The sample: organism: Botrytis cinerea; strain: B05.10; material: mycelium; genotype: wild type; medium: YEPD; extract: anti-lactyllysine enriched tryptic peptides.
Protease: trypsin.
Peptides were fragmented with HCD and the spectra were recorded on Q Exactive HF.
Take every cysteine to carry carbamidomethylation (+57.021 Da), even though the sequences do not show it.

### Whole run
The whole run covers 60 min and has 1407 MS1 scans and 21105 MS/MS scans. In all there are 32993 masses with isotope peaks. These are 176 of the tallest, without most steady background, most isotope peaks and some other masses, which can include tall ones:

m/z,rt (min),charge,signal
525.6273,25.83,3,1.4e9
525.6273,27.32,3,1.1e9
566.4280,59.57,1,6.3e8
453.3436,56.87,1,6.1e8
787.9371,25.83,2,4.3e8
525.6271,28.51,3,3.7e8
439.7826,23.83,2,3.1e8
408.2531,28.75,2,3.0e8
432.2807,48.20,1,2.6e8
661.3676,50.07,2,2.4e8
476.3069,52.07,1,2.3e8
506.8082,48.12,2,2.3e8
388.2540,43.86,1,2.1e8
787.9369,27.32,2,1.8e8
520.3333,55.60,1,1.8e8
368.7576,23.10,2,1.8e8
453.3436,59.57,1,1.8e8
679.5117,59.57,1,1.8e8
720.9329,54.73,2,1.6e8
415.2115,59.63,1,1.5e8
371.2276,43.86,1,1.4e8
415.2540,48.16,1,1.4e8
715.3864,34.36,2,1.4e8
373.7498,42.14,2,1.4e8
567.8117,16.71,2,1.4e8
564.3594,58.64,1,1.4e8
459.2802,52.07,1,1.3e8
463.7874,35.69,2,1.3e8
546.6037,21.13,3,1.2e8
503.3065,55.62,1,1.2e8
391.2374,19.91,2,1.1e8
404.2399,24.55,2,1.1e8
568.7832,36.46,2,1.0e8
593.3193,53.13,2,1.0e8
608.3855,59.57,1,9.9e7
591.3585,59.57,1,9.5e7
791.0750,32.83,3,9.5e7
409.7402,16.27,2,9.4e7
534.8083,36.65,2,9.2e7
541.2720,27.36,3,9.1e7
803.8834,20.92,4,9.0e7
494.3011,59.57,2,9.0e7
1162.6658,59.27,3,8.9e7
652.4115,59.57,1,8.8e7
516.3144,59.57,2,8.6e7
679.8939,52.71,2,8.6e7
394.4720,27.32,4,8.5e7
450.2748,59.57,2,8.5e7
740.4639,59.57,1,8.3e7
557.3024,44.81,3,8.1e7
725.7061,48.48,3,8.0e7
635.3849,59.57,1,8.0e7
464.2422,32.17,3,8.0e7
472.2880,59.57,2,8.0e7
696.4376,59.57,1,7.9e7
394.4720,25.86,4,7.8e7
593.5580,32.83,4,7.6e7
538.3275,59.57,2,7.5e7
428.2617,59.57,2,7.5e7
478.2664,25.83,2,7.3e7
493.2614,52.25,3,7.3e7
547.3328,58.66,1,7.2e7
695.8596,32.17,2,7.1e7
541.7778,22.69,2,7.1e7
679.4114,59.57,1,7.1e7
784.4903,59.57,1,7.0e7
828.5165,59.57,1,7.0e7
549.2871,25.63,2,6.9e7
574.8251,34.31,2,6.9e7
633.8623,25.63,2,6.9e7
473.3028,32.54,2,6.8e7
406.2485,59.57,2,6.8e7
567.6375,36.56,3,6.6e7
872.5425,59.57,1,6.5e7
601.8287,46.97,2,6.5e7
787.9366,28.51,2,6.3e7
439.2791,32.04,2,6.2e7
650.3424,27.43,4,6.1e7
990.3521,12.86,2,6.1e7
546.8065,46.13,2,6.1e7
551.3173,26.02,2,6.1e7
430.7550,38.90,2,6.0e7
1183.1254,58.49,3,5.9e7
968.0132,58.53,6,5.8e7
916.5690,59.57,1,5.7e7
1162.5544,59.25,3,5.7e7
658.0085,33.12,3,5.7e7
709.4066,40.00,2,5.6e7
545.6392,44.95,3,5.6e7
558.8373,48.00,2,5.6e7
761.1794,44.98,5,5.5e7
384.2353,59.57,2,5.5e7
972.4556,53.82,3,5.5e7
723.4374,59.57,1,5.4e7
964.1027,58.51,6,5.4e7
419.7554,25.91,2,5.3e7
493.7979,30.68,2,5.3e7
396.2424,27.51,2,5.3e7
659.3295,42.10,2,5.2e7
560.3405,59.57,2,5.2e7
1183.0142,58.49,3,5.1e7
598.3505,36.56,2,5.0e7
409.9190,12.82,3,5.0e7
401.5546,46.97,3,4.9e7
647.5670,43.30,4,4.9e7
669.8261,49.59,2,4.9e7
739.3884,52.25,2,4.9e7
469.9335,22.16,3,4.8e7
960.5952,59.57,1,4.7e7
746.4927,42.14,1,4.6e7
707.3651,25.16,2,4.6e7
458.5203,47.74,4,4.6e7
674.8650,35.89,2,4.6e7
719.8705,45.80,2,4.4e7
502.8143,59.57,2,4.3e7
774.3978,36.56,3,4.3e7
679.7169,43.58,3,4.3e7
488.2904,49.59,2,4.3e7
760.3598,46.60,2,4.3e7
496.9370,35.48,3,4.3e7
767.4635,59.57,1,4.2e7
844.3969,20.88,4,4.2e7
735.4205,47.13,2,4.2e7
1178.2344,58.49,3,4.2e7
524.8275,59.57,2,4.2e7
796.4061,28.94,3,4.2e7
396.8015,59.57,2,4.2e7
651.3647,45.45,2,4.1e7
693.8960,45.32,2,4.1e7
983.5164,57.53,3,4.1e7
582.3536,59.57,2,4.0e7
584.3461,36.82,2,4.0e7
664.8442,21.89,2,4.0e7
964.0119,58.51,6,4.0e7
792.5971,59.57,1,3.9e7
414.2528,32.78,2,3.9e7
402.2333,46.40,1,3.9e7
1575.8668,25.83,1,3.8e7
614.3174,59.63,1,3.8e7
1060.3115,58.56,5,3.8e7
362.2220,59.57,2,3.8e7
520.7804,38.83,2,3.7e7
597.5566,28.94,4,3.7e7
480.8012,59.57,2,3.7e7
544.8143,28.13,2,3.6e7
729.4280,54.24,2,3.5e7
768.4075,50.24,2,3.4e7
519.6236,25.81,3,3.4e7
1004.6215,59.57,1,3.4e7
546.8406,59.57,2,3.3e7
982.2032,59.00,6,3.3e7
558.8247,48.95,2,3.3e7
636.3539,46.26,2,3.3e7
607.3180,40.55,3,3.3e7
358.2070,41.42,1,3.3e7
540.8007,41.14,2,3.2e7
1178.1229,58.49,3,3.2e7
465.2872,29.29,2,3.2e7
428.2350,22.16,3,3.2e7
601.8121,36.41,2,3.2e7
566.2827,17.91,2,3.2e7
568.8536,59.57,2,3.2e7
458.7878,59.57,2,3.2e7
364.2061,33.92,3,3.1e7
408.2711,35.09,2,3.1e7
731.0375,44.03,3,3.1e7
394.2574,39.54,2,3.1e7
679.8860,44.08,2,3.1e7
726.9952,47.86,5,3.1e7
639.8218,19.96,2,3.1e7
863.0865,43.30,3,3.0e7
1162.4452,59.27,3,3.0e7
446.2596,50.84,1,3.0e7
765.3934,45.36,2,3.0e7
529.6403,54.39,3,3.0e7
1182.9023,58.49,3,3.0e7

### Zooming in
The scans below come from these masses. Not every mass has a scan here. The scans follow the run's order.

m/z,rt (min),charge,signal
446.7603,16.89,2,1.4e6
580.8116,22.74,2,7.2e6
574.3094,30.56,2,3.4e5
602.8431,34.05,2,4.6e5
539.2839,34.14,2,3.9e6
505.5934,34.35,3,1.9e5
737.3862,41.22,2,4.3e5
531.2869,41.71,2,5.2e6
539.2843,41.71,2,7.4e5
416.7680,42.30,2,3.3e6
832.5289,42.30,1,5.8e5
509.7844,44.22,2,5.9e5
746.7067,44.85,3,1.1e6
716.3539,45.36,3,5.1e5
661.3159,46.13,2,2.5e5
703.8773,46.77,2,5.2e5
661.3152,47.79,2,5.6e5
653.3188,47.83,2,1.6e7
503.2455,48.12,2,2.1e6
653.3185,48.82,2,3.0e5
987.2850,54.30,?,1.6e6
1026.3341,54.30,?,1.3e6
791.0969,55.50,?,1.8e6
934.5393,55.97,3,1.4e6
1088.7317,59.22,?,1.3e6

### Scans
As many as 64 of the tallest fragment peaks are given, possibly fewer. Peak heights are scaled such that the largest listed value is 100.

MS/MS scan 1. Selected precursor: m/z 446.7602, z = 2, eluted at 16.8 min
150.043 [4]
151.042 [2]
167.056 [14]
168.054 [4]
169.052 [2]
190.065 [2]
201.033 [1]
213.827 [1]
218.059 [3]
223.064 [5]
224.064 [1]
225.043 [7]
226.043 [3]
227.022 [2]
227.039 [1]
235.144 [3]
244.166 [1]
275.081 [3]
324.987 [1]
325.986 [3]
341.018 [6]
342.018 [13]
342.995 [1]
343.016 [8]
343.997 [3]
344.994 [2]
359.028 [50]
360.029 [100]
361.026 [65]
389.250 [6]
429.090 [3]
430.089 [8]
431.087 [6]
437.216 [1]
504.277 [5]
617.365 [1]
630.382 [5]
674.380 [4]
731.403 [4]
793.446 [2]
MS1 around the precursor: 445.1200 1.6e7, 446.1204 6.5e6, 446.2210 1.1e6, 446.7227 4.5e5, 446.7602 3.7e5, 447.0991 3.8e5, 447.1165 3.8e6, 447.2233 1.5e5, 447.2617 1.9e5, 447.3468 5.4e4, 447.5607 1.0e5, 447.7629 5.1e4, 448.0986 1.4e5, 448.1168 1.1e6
Marked peaks: nothing assigned
Best hit: no peptide assigned

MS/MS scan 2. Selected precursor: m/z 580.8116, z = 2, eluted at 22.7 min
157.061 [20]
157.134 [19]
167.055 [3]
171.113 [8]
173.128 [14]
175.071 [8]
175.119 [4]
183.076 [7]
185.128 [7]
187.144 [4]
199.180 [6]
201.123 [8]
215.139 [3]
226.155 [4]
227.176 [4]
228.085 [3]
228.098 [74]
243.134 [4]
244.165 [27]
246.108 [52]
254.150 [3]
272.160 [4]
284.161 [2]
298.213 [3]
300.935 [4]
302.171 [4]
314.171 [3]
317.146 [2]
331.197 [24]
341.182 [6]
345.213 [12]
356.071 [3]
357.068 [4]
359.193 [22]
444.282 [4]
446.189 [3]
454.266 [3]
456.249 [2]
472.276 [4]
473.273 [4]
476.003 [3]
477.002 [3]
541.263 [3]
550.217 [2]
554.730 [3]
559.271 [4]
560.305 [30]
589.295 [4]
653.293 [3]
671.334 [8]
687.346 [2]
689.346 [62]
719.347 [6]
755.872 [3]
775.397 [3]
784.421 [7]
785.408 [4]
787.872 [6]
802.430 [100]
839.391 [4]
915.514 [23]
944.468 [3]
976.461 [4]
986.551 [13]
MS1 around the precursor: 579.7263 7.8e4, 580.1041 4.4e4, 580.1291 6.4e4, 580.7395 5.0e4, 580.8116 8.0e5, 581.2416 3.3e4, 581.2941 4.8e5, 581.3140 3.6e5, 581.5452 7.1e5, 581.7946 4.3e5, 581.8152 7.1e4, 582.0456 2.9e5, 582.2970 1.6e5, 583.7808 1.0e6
Marked peaks:
b2-H2O	157.061
int AI-CO	157.134
b2	175.071
int AI	185.128
int IL-CO	199.180
int LE-CO	215.139
y2-H2O	226.155
int IL	227.176
b3-H2O	228.098
int LE	243.134
y2	244.165
b3	246.108
int SAI-H2O	254.150
int SAI	272.160
int AIL	298.213
int SQT	317.146
a4	331.197
b4-H2O	341.182
y3	345.213
b4	359.193
a5	444.282
int ESQT	446.189
b5-H2O	454.266
y4-NH3	456.249
b5	472.276
y4	473.273
y5	560.305
y6-H2O	671.334
y6	689.346
y7-H2O	784.421
y7-NH3	785.408
y7	802.430
y8	915.514
y9	986.551
Best hit: SSAILESQTPK
How sure: high, 99%

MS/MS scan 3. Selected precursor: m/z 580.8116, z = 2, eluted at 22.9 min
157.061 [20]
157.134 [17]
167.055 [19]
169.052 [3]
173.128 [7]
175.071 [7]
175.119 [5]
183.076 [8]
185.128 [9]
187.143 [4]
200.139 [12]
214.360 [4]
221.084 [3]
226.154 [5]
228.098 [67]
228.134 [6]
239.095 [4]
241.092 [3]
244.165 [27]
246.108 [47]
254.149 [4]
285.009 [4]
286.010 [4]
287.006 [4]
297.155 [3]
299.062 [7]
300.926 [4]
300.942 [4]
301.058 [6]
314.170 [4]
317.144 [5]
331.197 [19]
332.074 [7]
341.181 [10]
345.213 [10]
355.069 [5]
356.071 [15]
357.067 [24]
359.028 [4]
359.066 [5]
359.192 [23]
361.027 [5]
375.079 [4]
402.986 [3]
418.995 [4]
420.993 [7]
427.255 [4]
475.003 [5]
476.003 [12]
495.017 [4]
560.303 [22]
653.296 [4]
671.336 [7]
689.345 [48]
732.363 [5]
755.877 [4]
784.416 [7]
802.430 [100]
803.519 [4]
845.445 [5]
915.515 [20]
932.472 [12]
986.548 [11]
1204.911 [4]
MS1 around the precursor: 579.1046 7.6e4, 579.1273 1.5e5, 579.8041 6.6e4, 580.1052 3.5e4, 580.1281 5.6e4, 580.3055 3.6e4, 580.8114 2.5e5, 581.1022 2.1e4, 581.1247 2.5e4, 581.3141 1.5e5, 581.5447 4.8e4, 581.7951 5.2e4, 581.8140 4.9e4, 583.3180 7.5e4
Same precursor as scan 2 and at about the same time. Shared peaks include scan 2's b4, y2, y3, y5, y6, y7, y8 and y9.
Marked peaks:
b2-H2O	157.061
int AI-CO	157.134
b2	175.071
int AI	185.128
y2-H2O	226.154
b3-H2O	228.098
y2	244.165
b3	246.108
int SQT	317.144
a4	331.197
b4-H2O	341.181
y3	345.213
b4	359.192
int AILE	427.255
y5	560.303
y6-H2O	671.336
y6	689.345
y7-H2O	784.416
y7	802.430
y8	915.515
y9	986.548
Best hit: SSAILESQTPK
How sure: high, 99%

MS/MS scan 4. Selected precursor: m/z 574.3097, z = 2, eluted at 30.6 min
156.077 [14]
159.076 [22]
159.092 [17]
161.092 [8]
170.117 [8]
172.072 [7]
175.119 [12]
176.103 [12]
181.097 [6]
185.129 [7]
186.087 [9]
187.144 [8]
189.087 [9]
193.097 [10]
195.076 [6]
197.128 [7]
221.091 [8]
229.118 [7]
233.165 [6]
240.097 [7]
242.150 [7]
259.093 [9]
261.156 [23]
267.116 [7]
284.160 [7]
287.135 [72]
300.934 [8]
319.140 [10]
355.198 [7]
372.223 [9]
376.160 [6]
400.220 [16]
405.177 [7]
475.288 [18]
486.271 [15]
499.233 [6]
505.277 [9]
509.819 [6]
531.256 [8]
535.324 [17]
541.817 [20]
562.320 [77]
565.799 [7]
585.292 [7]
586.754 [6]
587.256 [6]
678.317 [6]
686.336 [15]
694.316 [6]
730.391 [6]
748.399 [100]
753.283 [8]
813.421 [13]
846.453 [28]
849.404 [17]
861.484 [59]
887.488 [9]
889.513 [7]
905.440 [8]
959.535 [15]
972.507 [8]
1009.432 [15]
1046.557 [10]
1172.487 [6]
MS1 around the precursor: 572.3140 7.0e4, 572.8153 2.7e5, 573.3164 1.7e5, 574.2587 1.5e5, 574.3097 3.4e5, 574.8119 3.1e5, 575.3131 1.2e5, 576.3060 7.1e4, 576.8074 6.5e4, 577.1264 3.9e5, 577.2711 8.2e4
Marked peaks:
b2	159.076
Imm-W	159.092
int GQ	186.087
int QL	242.150
y2	261.156
b3	287.135
a4	372.223
b4	400.220
y3	475.288
y7-H2O++	486.271
y4	562.320
parent-NH3++	565.799
y5-H2O	730.391
y5	748.399
y6	861.484
y7-NH3	972.507
y8	1046.557
Best hit: TGQLWSK(hib)NK
How sure: fairly high, 90%

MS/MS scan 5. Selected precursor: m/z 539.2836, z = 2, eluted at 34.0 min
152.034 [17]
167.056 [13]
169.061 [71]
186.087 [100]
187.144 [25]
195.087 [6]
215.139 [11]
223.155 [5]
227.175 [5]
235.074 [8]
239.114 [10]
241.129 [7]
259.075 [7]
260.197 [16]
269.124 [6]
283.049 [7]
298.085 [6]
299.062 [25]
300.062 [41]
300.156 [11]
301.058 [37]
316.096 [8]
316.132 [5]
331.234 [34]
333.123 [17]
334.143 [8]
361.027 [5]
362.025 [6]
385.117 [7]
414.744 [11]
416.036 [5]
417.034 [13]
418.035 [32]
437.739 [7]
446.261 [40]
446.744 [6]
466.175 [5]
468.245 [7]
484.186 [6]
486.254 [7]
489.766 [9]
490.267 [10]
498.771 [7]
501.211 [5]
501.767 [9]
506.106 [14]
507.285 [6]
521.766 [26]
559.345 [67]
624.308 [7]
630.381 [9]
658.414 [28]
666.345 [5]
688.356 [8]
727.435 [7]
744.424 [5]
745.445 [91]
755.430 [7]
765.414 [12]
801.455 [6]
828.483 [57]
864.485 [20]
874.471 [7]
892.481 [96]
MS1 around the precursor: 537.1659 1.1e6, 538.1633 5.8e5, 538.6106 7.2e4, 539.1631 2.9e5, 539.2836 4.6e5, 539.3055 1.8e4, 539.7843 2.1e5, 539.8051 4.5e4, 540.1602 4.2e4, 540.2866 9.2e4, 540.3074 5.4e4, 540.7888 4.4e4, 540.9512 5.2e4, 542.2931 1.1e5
Marked peaks:
b2-NH3	169.061
b2	186.087
int M(ox)S	235.074
y2	260.197
b3-CH4SO	269.124
int IDA	300.156
b3-NH3	316.096
int M(ox)SV-H2O	316.132
y3	331.234
b3	333.123
int M(ox)SV	334.143
y8-CH4SO++	414.744
y8-H2O++	437.739
y4	446.261
y8++	446.744
b5-H2O	501.211
y9-H2O++	501.767
parent-CH4SO++	507.285
y5	559.345
y6	658.414
y7-H2O	727.435
y7	745.445
y8-CH4SO	828.483
y8-H2O	874.471
y8	892.481
Best hit: GQM(ox)SVIDALK
How sure: medium, 65%
Not ruled out: GQM(ox)SVLDALK - very low, 35%

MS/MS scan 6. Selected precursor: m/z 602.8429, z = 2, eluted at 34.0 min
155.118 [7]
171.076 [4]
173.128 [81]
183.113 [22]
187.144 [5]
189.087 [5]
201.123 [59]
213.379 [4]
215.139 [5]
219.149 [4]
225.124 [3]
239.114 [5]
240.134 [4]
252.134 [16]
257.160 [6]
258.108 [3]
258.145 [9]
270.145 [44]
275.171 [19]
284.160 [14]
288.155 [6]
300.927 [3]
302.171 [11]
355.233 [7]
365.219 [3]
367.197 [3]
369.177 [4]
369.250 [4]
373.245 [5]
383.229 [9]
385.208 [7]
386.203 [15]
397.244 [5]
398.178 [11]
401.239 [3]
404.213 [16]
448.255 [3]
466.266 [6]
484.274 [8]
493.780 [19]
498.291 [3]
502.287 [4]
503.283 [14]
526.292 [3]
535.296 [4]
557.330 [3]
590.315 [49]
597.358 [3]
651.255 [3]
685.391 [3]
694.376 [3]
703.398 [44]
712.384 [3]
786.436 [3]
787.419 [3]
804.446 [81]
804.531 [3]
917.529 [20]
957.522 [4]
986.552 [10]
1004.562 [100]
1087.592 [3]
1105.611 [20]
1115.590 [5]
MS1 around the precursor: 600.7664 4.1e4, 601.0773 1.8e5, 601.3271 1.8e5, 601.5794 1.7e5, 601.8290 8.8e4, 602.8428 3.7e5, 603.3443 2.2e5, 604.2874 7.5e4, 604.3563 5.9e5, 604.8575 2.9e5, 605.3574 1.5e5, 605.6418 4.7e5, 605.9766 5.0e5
Marked peaks:
int TS-H2O	171.076
a2	173.128
b2-H2O	183.113
int LT-CO	187.144
int TS	189.087
b2	201.123
int LT	215.139
y2-H2O	257.160
int EQ	258.108
y2-NH3	258.145
b3-H2O	270.145
y2	275.171
int TSL-H2O	284.160
b3	288.155
int TSL	302.171
a4	373.245
b4-H2O	383.229
y3-H2O	386.203
b4	401.239
y3	404.213
b5-H2O	484.274
y9-H2O++	493.780
b5	502.287
y4	503.283
y5	590.315
b6-H2O	597.358
y6-H2O	685.391
y6	703.398
y7-H2O	786.436
y7-NH3	787.419
y7	804.446
y8	917.529
y9-H2O	986.552
y9	1004.562
y10-H2O	1087.592
y10	1105.611
Best hit: VTSLTLSVEQK
How sure: high, 99%

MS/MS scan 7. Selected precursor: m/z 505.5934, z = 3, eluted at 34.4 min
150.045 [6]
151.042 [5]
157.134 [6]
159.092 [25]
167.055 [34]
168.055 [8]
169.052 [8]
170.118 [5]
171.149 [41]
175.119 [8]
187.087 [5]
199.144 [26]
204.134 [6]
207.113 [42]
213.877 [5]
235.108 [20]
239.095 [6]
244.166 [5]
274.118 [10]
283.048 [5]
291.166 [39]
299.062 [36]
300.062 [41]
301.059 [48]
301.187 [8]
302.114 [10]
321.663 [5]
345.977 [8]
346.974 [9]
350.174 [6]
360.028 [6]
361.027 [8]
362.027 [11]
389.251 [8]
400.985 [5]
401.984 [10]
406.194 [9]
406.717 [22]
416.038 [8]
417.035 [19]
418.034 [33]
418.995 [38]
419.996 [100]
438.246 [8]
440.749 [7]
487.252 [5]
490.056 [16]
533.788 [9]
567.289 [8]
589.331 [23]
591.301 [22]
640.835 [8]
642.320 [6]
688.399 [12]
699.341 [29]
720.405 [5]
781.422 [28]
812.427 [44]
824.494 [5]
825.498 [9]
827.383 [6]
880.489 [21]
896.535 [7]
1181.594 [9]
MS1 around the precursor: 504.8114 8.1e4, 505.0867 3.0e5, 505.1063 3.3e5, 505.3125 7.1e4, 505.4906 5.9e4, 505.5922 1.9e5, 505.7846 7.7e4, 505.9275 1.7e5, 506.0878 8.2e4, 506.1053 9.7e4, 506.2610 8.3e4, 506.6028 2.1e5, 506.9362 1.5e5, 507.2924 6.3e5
Marked peaks:
Imm-W	159.092
a2	207.113
b2	235.108
y2	244.166
y3	301.187
y4	438.246
y7++	440.749
y8++	533.788
y5	567.289
y9++	591.301
y10++	640.835
y6	781.422
y7	880.489
y9	1181.594
Best hit: YAVDWVK(hib)EHGPK
How sure: fairly high, 90%

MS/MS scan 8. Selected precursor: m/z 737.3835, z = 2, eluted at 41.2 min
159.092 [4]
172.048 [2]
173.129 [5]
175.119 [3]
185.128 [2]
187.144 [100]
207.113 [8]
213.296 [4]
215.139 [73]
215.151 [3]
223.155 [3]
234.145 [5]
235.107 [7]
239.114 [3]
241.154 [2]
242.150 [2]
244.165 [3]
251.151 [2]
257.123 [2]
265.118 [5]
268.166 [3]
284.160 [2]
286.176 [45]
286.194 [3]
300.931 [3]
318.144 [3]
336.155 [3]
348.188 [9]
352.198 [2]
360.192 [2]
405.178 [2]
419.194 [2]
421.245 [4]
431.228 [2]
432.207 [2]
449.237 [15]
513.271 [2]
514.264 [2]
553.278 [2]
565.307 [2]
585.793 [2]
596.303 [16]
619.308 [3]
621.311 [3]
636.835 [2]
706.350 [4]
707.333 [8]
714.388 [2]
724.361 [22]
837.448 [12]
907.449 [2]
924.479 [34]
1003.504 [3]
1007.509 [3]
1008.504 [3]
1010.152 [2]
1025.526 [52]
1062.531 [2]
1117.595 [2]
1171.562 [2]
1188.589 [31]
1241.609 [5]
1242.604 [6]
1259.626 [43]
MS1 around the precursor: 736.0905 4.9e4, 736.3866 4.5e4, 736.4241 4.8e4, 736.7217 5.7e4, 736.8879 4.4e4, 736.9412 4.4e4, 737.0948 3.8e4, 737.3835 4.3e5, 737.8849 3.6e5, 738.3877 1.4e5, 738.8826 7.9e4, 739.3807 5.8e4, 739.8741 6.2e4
Marked peaks:
int LA	185.128
a2	187.144
int AY-CO	207.113
b2	215.139
y2	234.145
int AY	235.107
int IQ	242.150
int YT	265.118
b3-H2O	268.166
b3	286.176
int AYT-H2O	318.144
int AYT	336.155
y3	348.188
a4	421.245
b4-H2O	431.228
y4-NH3	432.207
b4	449.237
y9++	513.271
y10-H2O++	585.793
y5	596.303
b6-H2O	619.308
y11-H2O++	621.311
y6-H2O	706.350
y6-NH3	707.333
y6	724.361
y7	837.448
y8-NH3	907.449
y8	924.479
b9-NH3	1008.504
b9	1025.526
y10-NH3	1171.562
y10	1188.589
y11-H2O	1241.609
y11-NH3	1242.604
y11	1259.626
Best hit: TLAYTSIQFTNSK
How sure: high, 99%

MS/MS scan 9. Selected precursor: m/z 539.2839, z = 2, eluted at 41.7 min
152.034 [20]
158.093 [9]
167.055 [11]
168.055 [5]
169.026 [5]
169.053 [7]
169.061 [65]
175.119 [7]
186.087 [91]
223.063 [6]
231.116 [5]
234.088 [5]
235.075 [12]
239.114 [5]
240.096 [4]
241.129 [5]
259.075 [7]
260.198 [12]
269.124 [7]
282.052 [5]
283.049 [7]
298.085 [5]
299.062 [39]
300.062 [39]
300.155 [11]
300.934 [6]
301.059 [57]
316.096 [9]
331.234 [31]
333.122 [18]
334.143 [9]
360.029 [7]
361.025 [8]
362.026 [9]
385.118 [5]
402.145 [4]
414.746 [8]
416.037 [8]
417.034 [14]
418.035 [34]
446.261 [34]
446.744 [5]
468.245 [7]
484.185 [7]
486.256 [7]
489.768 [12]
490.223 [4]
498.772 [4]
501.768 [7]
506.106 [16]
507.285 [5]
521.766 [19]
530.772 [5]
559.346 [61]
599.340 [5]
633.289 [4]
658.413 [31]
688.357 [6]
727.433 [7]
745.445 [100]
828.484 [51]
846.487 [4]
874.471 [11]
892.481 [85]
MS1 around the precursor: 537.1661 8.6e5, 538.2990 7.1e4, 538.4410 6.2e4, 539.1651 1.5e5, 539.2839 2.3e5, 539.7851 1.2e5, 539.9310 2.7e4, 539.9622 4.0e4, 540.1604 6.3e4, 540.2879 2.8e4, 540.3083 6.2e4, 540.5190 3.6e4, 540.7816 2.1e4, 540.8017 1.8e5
Marked peaks:
a2	158.093
b2-NH3	169.061
b2	186.087
int M(ox)S	235.075
y2	260.198
b3-CH4SO	269.124
int IDA	300.155
b3-NH3	316.096
y3	331.234
b3	333.122
int M(ox)SV	334.143
b4-H2O	402.145
y8-CH4SO++	414.746
y4	446.261
y8++	446.744
y9-H2O++	501.768
parent-CH4SO++	507.285
parent-NH3++	530.772
y5	559.346
y6	658.413
y7-H2O	727.433
y7	745.445
y8-CH4SO	828.484
y8-H2O	874.471
y8	892.481
Best hit: GQM(ox)SVIDALK
How sure: medium, 65%
Not ruled out: GQM(ox)SVLDALK - very low, 35%

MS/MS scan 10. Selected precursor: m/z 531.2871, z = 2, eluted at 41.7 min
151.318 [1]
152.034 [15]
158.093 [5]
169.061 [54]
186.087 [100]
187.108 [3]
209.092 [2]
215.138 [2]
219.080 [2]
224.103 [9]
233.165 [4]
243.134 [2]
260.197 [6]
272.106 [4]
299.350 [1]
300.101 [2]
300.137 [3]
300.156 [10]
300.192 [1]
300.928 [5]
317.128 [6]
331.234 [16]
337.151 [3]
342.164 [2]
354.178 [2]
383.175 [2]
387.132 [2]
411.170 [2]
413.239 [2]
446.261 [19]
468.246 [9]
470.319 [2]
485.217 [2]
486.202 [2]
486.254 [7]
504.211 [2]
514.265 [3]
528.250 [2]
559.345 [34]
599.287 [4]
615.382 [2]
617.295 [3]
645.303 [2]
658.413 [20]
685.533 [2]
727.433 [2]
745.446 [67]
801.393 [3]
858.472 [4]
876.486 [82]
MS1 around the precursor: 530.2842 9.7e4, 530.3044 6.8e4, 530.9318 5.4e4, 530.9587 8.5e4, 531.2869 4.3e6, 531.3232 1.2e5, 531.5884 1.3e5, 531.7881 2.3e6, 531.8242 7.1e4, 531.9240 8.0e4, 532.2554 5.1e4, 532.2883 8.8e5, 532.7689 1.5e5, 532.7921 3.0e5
Marked peaks:
a2	158.093
b2-NH3	169.061
b2	186.087
int SV	187.108
int MS	219.080
y2	260.197
b3-NH3	300.101
int IDA	300.156
int SVI	300.192
b3	317.128
y3	331.234
b4-NH3	387.132
int IDAL	413.239
y4	446.261
b5-H2O	485.217
b5-NH3	486.202
y5	559.345
b6-NH3	599.287
y6	658.413
y7-H2O	727.433
y7	745.446
y8-H2O	858.472
y8	876.486
Best hit: GQMSVIDALK
How sure: medium, 65%
Not ruled out: GQMSVLDALK - very low, 35%

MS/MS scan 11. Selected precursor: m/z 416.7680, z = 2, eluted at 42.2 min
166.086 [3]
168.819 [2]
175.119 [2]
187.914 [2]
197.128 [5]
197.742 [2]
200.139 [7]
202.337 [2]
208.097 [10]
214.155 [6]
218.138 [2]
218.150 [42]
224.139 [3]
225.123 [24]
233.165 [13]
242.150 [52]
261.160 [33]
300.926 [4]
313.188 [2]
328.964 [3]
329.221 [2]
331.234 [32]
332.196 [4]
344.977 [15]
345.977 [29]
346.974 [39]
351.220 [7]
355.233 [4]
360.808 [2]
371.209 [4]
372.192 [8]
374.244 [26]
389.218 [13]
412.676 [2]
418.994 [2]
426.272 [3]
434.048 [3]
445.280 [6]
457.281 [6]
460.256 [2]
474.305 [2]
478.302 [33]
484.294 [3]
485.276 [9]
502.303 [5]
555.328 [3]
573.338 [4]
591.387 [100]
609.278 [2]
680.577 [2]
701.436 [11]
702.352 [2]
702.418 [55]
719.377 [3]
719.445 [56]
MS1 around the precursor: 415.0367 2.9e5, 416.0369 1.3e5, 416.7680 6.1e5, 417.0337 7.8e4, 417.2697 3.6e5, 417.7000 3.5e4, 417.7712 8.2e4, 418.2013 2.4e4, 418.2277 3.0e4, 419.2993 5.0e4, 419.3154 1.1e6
Marked peaks:
y2-H2O	200.139
a2	214.155
y2	218.150
b2-H2O	224.139
b2-NH3	225.123
int LF-CO	233.165
b2	242.150
int LF	261.160
y3	331.234
int FLA	332.196
b3	355.233
int LFL	374.244
int QLF	389.218
int LFLA	445.280
a4	474.305
y4	478.302
b4-H2O	484.294
b4-NH3	485.276
b4	502.303
y5	591.387
y6-NH3	702.418
y6	719.445
Best hit: IQLFLAK
How sure: fairly high, 95%

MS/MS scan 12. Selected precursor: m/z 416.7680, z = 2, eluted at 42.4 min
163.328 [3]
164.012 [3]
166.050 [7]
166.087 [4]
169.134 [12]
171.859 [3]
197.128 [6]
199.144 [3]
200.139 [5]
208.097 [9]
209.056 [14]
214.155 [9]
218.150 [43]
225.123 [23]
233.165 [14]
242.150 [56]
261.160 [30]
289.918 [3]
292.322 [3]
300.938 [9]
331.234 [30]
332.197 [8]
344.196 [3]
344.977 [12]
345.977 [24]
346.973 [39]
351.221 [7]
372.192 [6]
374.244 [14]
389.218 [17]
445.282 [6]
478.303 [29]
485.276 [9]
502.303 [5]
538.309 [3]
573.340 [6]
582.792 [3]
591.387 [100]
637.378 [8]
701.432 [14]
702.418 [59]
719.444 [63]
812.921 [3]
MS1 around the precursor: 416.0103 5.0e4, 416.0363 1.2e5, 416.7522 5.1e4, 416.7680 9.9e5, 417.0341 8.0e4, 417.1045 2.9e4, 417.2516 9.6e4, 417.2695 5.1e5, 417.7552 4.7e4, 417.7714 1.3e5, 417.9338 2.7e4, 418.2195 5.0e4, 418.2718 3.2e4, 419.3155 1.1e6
The same precursor as scan 11 and at about the same time. Recurring here: that scan's b2, b4, y2, y3, y4, y5 and y6.
Marked peaks:
y2-H2O	200.139
a2	214.155
y2	218.150
b2-NH3	225.123
int LF-CO	233.165
b2	242.150
int LF	261.160
y3	331.234
int FLA	332.197
int LFL	374.244
int QLF	389.218
int LFLA	445.282
y4	478.303
b4-NH3	485.276
b4	502.303
y5	591.387
y6-NH3	702.418
y6	719.444
Best hit: IQLFLAK
How sure: high, 98%

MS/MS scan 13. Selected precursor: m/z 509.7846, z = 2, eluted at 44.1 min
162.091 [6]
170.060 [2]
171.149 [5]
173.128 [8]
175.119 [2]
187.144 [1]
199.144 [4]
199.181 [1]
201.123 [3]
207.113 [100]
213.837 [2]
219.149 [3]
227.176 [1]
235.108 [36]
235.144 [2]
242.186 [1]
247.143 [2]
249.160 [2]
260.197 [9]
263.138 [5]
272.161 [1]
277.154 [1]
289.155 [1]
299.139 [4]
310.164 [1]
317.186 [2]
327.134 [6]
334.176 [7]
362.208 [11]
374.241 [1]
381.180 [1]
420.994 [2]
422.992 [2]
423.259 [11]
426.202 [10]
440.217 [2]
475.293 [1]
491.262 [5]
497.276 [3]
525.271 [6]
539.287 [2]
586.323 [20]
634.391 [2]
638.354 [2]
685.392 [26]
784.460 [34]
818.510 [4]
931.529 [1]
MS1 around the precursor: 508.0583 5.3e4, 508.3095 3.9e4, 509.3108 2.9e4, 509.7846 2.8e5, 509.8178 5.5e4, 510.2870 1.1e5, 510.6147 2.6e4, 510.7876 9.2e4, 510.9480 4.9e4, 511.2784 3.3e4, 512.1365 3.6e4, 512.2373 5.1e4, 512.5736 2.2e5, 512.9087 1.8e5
Marked peaks:
int VV-CO	171.149
int VV	199.144
a2	207.113
int FV-CO	219.149
b2	235.108
int VY-CO	235.144
y2-H2O	242.186
int FV	247.143
int YI-CO	249.160
y2	260.197
int VY	263.138
int YI	277.154
int YY-CO	299.139
int YY	327.134
b3	334.176
int VVY	362.208
y3	423.259
int VYY	426.202
int YYI	440.217
int VVYY	525.271
int VYYI	539.287
y4	586.323
y5	685.392
y6	784.460
y7	931.529
Best hit: SFVVYYIK
How sure: fairly high, 95%

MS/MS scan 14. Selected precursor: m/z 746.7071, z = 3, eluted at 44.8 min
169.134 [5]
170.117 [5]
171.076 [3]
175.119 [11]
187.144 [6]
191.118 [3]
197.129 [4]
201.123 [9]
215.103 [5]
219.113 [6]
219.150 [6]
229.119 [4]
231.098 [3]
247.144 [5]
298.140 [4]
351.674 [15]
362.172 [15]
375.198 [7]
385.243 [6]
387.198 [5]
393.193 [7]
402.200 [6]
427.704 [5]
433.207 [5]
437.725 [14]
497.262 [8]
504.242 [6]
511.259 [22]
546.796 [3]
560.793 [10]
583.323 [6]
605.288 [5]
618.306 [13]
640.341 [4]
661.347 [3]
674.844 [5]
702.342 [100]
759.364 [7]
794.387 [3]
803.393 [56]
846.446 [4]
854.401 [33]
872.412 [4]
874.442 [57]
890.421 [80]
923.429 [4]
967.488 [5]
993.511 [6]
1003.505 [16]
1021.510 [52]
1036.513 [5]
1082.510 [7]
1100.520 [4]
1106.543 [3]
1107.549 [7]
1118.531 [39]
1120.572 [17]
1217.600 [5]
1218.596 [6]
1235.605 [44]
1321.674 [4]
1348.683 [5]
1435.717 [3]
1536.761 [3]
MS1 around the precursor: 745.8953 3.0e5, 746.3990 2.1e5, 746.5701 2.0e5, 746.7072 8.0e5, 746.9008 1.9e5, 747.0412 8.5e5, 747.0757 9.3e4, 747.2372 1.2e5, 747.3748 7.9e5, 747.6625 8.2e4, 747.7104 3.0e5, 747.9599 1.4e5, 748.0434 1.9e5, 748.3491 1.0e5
Marked peaks:
int PV-CO	169.134
y1	175.119
int AF-CO	191.118
int PV	197.129
int LS	201.123
int VD	215.103
int AF	219.113
int FV-CO	219.150
int DL	229.119
b2	231.098
int FV	247.144
y6++	351.674
int FVD	362.172
y3	375.198
b3	387.198
y7-H2O++	393.193
int AFVD	433.207
b8++	437.725
y4	504.242
b9++	511.259
b10++	560.793
b5	583.323
y5	605.288
b11++	618.306
b6	640.341
b12++	674.844
y6	702.342
a8	846.446
y8-H2O	872.412
b8	874.442
y8	890.421
a9	993.511
y9	1003.505
b9	1021.510
y10-H2O	1100.520
y10	1118.531
b10	1120.572
y11	1217.600
y11 isotope	1218.596
b11	1235.605
b12	1348.683
b13	1435.717
b14	1536.761
Best hit: TERPVGYAFVDLSTPTEAER
How sure: high, 99%

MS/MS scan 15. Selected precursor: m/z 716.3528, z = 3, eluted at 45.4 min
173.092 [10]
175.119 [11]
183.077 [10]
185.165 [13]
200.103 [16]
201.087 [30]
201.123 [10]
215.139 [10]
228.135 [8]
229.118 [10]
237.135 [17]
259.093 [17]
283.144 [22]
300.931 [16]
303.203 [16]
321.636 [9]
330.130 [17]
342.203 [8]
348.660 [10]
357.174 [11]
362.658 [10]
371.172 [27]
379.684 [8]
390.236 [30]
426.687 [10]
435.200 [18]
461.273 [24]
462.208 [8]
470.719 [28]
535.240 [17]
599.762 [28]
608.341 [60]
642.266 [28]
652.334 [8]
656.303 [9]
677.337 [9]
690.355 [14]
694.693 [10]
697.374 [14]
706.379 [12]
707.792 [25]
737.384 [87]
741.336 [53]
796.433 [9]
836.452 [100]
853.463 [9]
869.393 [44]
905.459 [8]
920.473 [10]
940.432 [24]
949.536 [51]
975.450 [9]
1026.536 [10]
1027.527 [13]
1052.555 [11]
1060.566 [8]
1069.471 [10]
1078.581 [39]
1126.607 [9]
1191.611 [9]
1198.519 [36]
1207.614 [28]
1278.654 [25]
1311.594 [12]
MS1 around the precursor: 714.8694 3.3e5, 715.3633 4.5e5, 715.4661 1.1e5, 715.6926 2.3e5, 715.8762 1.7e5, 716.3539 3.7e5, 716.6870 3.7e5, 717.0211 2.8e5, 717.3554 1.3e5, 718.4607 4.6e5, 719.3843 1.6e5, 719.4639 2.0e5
Marked peaks:
int AE-CO	173.092
int AE-H2O	183.077
int QA	200.103
int AE	201.087
int VE-CO	201.123
int VQ	228.135
int VE	229.118
b2	237.135
int EE	259.093
y3	303.203
b6++	321.636
int AEE	330.130
int ELV	342.203
b7-NH3++	362.658
b7++	371.172
y4	390.236
b8-NH3++	426.687
b8++	435.200
y5	461.273
b9-NH3++	462.208
b9++	470.719
b10++	535.240
b11++	599.762
y6	608.341
b6	642.266
b12++	656.303
b7-CH4SO	677.337
y7	737.384
b7	741.336
y8	836.452
b8	869.393
b9	940.432
y9	949.536
y10-H2O	1060.566
b10	1069.471
y10	1078.581
b11	1198.519
y11	1207.614
y12	1278.654
b12	1311.594
Best hit: VHGM(ox)SNVQAEELVEFASGVK
How sure: high, 99%

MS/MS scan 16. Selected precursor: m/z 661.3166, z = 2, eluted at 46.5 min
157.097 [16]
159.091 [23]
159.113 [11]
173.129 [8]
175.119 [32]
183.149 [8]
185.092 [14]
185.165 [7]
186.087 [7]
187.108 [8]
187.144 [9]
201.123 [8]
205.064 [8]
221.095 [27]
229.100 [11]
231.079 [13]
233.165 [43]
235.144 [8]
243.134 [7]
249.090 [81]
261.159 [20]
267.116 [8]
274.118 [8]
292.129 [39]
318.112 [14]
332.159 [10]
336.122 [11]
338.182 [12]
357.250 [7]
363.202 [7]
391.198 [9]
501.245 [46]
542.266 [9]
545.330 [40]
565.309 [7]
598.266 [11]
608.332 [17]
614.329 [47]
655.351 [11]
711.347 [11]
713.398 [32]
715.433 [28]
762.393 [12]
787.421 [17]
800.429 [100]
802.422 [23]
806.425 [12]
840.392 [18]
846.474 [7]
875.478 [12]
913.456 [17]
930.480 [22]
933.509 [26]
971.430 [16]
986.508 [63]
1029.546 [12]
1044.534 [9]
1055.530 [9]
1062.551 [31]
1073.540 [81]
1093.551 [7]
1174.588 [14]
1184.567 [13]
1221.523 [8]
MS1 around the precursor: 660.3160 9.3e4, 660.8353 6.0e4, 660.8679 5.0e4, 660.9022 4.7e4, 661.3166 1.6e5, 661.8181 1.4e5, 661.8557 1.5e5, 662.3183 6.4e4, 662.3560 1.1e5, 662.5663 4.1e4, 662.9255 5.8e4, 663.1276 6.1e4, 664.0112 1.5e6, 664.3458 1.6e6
Marked peaks:
Imm-W	159.091
y1	175.119
b2-CH4SO	185.092
a2	221.095
b2-H2O	231.079
b2	249.090
int SW	274.118
b3-H2O	318.112
b3	336.122
y2	338.182
y3	501.245
y4	614.329
y5	713.398
y6	800.429
y7	986.508
y8-H2O	1055.530
y8	1073.540
y9	1174.588
Best hit: M(ox)TSWSVIYYR
How sure: high, 99%
Probably co-isolated: VSYMEIYMER/2 at m/z 660.80, with b2 187.108, y4 598.266, y5 711.347, y6 840.392, y7 971.430, y9 1221.523

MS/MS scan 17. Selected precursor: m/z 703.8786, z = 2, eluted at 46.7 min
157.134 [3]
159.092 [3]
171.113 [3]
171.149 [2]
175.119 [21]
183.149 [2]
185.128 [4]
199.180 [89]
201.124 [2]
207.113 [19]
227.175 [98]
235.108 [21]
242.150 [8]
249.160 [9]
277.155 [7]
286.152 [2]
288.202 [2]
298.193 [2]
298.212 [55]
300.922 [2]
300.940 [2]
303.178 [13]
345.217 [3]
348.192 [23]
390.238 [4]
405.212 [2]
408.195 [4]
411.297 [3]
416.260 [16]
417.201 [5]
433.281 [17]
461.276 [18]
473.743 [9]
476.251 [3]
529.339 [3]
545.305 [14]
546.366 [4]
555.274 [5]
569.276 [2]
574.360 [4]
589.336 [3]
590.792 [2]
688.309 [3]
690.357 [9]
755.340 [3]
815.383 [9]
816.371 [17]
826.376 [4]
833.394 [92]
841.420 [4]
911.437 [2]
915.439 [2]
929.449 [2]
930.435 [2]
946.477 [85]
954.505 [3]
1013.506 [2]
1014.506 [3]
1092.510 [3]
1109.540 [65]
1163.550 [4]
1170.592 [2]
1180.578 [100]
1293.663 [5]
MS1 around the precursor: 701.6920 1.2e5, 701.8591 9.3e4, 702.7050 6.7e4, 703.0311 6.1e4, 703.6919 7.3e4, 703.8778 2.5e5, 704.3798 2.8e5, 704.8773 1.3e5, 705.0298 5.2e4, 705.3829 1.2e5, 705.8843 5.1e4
Marked peaks:
int LA-CO	157.134
y1	175.119
int LA	185.128
a2	199.180
int AY-CO	207.113
b2	227.175
int AY	235.108
int LQ	242.150
int YL-CO	249.160
int YL	277.155
y2-NH3	286.152
b3	298.212
y2	303.178
int LAY	348.192
int YLQ	405.212
y6-H2O++	408.195
y3	416.260
y6++	417.201
a4	433.281
b4	461.276
y7++	473.743
int AYLQ	476.251
y4	545.305
a5	546.366
y8++	555.274
b5	574.360
y9++	590.792
y5-NH3	688.309
y6-H2O	815.383
y6-NH3	816.371
y6	833.394
y7-NH3	929.449
y7	946.477
y8-NH3	1092.510
y8	1109.540
y9-NH3	1163.550
y9	1180.578
y10	1293.663
Best hit: LLAYLQCELQR
How sure: high, 99%

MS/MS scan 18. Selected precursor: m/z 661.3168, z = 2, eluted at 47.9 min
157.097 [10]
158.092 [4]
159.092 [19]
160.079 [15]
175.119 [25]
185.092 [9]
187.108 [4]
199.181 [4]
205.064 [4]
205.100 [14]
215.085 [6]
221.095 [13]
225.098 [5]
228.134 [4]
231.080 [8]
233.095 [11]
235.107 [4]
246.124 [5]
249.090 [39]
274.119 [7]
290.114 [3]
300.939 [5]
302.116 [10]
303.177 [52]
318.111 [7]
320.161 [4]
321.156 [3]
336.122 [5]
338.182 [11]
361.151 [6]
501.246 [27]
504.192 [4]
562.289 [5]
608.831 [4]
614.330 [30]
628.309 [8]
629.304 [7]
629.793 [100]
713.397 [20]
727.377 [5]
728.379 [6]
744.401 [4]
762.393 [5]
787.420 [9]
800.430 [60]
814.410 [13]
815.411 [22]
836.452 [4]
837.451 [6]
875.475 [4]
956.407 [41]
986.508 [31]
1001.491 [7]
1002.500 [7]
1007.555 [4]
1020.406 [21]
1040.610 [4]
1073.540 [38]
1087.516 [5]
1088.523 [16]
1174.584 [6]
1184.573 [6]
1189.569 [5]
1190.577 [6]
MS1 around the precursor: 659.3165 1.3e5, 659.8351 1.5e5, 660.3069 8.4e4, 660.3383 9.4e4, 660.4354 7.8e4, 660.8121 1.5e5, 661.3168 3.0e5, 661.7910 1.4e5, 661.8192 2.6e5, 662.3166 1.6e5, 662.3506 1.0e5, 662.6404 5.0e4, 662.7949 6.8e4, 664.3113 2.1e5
The same precursor as scan 16. Recurring here: scan 16's y2, y3, y4, y5, y6, y7, y8 and y9.
Marked peaks:
y1-NH3	158.092
Imm-W	159.092
y1	175.119
b2-CH4SO	185.092
int SV	187.108
a2	221.095
b2-H2O	231.080
int SW-CO	246.124
b2	249.090
int SW	274.119
b3-H2O	318.111
y2-NH3	321.156
b3	336.122
y2	338.182
int SWS	361.151
y3	501.246
b4-H2O	504.192
y4	614.330
y5	713.397
y6	800.430
y7	986.508
y8	1073.540
y9	1174.584
Best hit: M(ox)TSWSVIYYR
How sure: high, 99%

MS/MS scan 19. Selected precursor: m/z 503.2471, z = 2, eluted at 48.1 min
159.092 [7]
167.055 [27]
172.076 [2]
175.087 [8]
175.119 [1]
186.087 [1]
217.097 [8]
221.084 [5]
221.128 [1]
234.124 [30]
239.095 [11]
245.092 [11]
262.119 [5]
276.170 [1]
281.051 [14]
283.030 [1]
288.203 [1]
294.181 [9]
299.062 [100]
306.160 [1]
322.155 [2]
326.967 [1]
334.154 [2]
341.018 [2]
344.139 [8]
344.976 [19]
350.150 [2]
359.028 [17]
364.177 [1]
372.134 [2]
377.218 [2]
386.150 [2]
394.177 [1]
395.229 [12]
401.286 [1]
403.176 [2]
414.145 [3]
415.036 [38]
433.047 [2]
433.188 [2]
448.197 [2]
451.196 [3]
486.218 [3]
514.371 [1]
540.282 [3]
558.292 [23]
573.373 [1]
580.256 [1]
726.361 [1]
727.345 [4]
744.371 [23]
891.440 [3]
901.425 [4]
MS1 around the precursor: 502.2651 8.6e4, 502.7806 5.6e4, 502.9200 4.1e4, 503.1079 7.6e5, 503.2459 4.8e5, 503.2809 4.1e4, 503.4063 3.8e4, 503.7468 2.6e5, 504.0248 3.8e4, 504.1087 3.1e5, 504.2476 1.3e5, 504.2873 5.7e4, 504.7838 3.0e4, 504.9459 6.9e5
Marked peaks:
Imm-W	159.092
a2	234.124
b2-NH3	245.092
b2	262.119
y2-H2O	276.170
y2	294.181
y5-NH3++	364.177
y3-H2O	377.218
y3	395.229
int WYT-H2O	433.188
b3	448.197
int WYT	451.196
y4-H2O	540.282
y4	558.292
y5-H2O	726.361
y5-NH3	727.345
y5	744.371
y6	891.440
Best hit: NFWYTFK
How sure: high, 99%

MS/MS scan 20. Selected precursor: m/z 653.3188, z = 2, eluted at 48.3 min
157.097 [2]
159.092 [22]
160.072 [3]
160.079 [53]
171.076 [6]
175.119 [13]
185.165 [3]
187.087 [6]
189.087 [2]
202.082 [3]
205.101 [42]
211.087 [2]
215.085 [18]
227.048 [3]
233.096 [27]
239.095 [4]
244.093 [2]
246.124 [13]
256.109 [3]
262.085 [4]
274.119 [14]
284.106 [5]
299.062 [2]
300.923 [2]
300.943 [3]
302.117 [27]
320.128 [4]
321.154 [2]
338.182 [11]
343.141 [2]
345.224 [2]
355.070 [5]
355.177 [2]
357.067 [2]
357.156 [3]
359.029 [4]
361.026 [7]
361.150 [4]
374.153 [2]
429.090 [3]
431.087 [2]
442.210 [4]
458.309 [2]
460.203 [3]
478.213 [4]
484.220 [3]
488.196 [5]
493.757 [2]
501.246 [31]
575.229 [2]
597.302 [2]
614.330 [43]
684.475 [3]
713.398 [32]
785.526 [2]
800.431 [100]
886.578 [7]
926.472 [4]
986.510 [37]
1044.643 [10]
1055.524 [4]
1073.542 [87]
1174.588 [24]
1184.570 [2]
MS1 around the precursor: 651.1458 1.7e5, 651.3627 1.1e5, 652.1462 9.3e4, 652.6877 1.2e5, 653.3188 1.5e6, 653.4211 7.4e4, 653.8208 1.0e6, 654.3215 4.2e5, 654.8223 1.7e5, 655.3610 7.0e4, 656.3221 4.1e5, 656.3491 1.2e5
Relative to scan 16, this peptide measures about 16.00 Da lighter. Shared peaks include that scan's y2, y3, y4, y5, y6, y7, y8 and y9. Moved by the same mass: scan 16's b2 to 233.096, b3 to 320.128.
Marked peaks:
Imm-W	159.092
int TS-H2O	171.076
y1	175.119
int TS	189.087
a2	205.101
b2-H2O	215.085
b2	233.096
int SW-CO	246.124
int SW-H2O	256.109
int SW	274.119
b3-H2O	302.117
b3	320.128
y2-NH3	321.154
y2	338.182
int SWS-H2O	343.141
int SWS	361.150
y3-NH3	484.220
b4-H2O	488.196
y7++	493.757
y3	501.246
b5-H2O	575.229
y4-NH3	597.302
y4	614.330
y5	713.398
y6	800.431
y7	986.510
y8-H2O	1055.524
y8	1073.542
y9	1174.588
Best hit: MTSWSVIYYR
How sure: high, 99%
Probably co-isolated: TCGTTTLLLGLR/2 at m/z 653.36, with b2 262.085, y3 345.224, y4 458.309, y6 684.475, y7 785.526, y8 886.578, y10 1044.643

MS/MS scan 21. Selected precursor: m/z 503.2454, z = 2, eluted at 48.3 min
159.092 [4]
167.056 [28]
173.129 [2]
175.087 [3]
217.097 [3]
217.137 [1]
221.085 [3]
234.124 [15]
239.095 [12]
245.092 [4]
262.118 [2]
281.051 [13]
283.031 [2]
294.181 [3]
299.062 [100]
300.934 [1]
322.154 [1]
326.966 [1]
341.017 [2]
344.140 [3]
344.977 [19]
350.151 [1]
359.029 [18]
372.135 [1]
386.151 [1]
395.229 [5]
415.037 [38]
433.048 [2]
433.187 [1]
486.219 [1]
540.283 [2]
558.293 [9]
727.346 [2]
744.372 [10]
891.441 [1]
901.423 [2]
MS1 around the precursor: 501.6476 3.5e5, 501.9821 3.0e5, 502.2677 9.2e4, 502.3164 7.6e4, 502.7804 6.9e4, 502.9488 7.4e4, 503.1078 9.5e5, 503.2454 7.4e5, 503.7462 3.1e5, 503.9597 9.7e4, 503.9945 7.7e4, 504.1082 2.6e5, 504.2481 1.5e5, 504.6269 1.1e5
Same precursor as scan 19 and at about the same time. Recurring here: that scan's b2, y2, y3, y4, y5 and y6.
Marked peaks:
Imm-W	159.092
a2	234.124
b2-NH3	245.092
b2	262.118
y2	294.181
y3	395.229
y4-H2O	540.283
y4	558.293
y5-NH3	727.346
y5	744.372
y6	891.441
Best hit: NFWYTFK
How sure: high, 99%

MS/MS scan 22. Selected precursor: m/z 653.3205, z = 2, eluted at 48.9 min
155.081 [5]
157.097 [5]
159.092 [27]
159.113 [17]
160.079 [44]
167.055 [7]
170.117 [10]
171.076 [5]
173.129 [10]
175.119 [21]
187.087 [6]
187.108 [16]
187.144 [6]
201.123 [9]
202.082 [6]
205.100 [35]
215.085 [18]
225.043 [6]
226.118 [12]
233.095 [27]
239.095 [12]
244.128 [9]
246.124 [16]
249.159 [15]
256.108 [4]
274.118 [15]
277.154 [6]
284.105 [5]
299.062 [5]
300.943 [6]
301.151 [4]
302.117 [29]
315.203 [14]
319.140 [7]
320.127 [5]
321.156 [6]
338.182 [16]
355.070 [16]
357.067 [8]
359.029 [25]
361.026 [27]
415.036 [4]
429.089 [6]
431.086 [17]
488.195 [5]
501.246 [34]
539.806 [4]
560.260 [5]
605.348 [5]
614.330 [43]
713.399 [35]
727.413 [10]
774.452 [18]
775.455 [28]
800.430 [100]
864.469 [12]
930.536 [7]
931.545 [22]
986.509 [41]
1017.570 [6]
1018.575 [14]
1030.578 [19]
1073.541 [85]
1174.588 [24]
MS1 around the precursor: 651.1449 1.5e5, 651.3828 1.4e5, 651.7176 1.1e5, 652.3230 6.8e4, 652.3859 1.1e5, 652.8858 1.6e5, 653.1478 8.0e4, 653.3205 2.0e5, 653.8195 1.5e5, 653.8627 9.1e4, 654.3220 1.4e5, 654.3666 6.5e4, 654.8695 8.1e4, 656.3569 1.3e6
The same precursor as scan 20. Shared peaks include scan 20's y2, y3, y4, y5, y6, y7, y8 and y9.
Marked peaks:
Imm-W	159.092
int SV-CO	159.113
y1	175.119
int SV	187.108
a2	205.100
b2-H2O	215.085
b2	233.095
int SW-CO	246.124
int IY-CO	249.159
int SW-H2O	256.108
int SW	274.118
int IY	277.154
b3-H2O	302.117
b3	320.127
y2-NH3	321.156
y2	338.182
b4-H2O	488.195
y3	501.246
y4	614.330
y5	713.399
y6	800.430
y7	986.509
y8	1073.541
y9	1174.588
Best hit: MTSWSVIYYR
How sure: high, 99%

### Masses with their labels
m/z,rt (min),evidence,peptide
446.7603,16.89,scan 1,no label
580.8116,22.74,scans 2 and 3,SSAILESQTPK
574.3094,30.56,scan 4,TGQLWSK(hib)NK
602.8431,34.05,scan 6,VTSLTLSVEQK
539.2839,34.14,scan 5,GQM(ox)SVIDALK (I or L uncertain)
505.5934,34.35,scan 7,YAVDWVK(hib)EHGPK
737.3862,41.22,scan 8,TLAYTSIQFTNSK
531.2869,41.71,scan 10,GQMSVIDALK (I or L uncertain)
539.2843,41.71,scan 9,GQM(ox)SVIDALK (I or L uncertain)
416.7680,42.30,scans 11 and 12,IQLFLAK
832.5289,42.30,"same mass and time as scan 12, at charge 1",IQLFLAK
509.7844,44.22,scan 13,SFVVYYIK
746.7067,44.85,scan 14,TERPVGYAFVDLSTPTEAER
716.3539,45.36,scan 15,VHGM(ox)SNVQAEELVEFASGVK
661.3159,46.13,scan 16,M(ox)TSWSVIYYR
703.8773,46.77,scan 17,LLAYLQCELQR
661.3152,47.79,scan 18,M(ox)TSWSVIYYR
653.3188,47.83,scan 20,MTSWSVIYYR
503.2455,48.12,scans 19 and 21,NFWYTFK
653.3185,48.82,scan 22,MTSWSVIYYR
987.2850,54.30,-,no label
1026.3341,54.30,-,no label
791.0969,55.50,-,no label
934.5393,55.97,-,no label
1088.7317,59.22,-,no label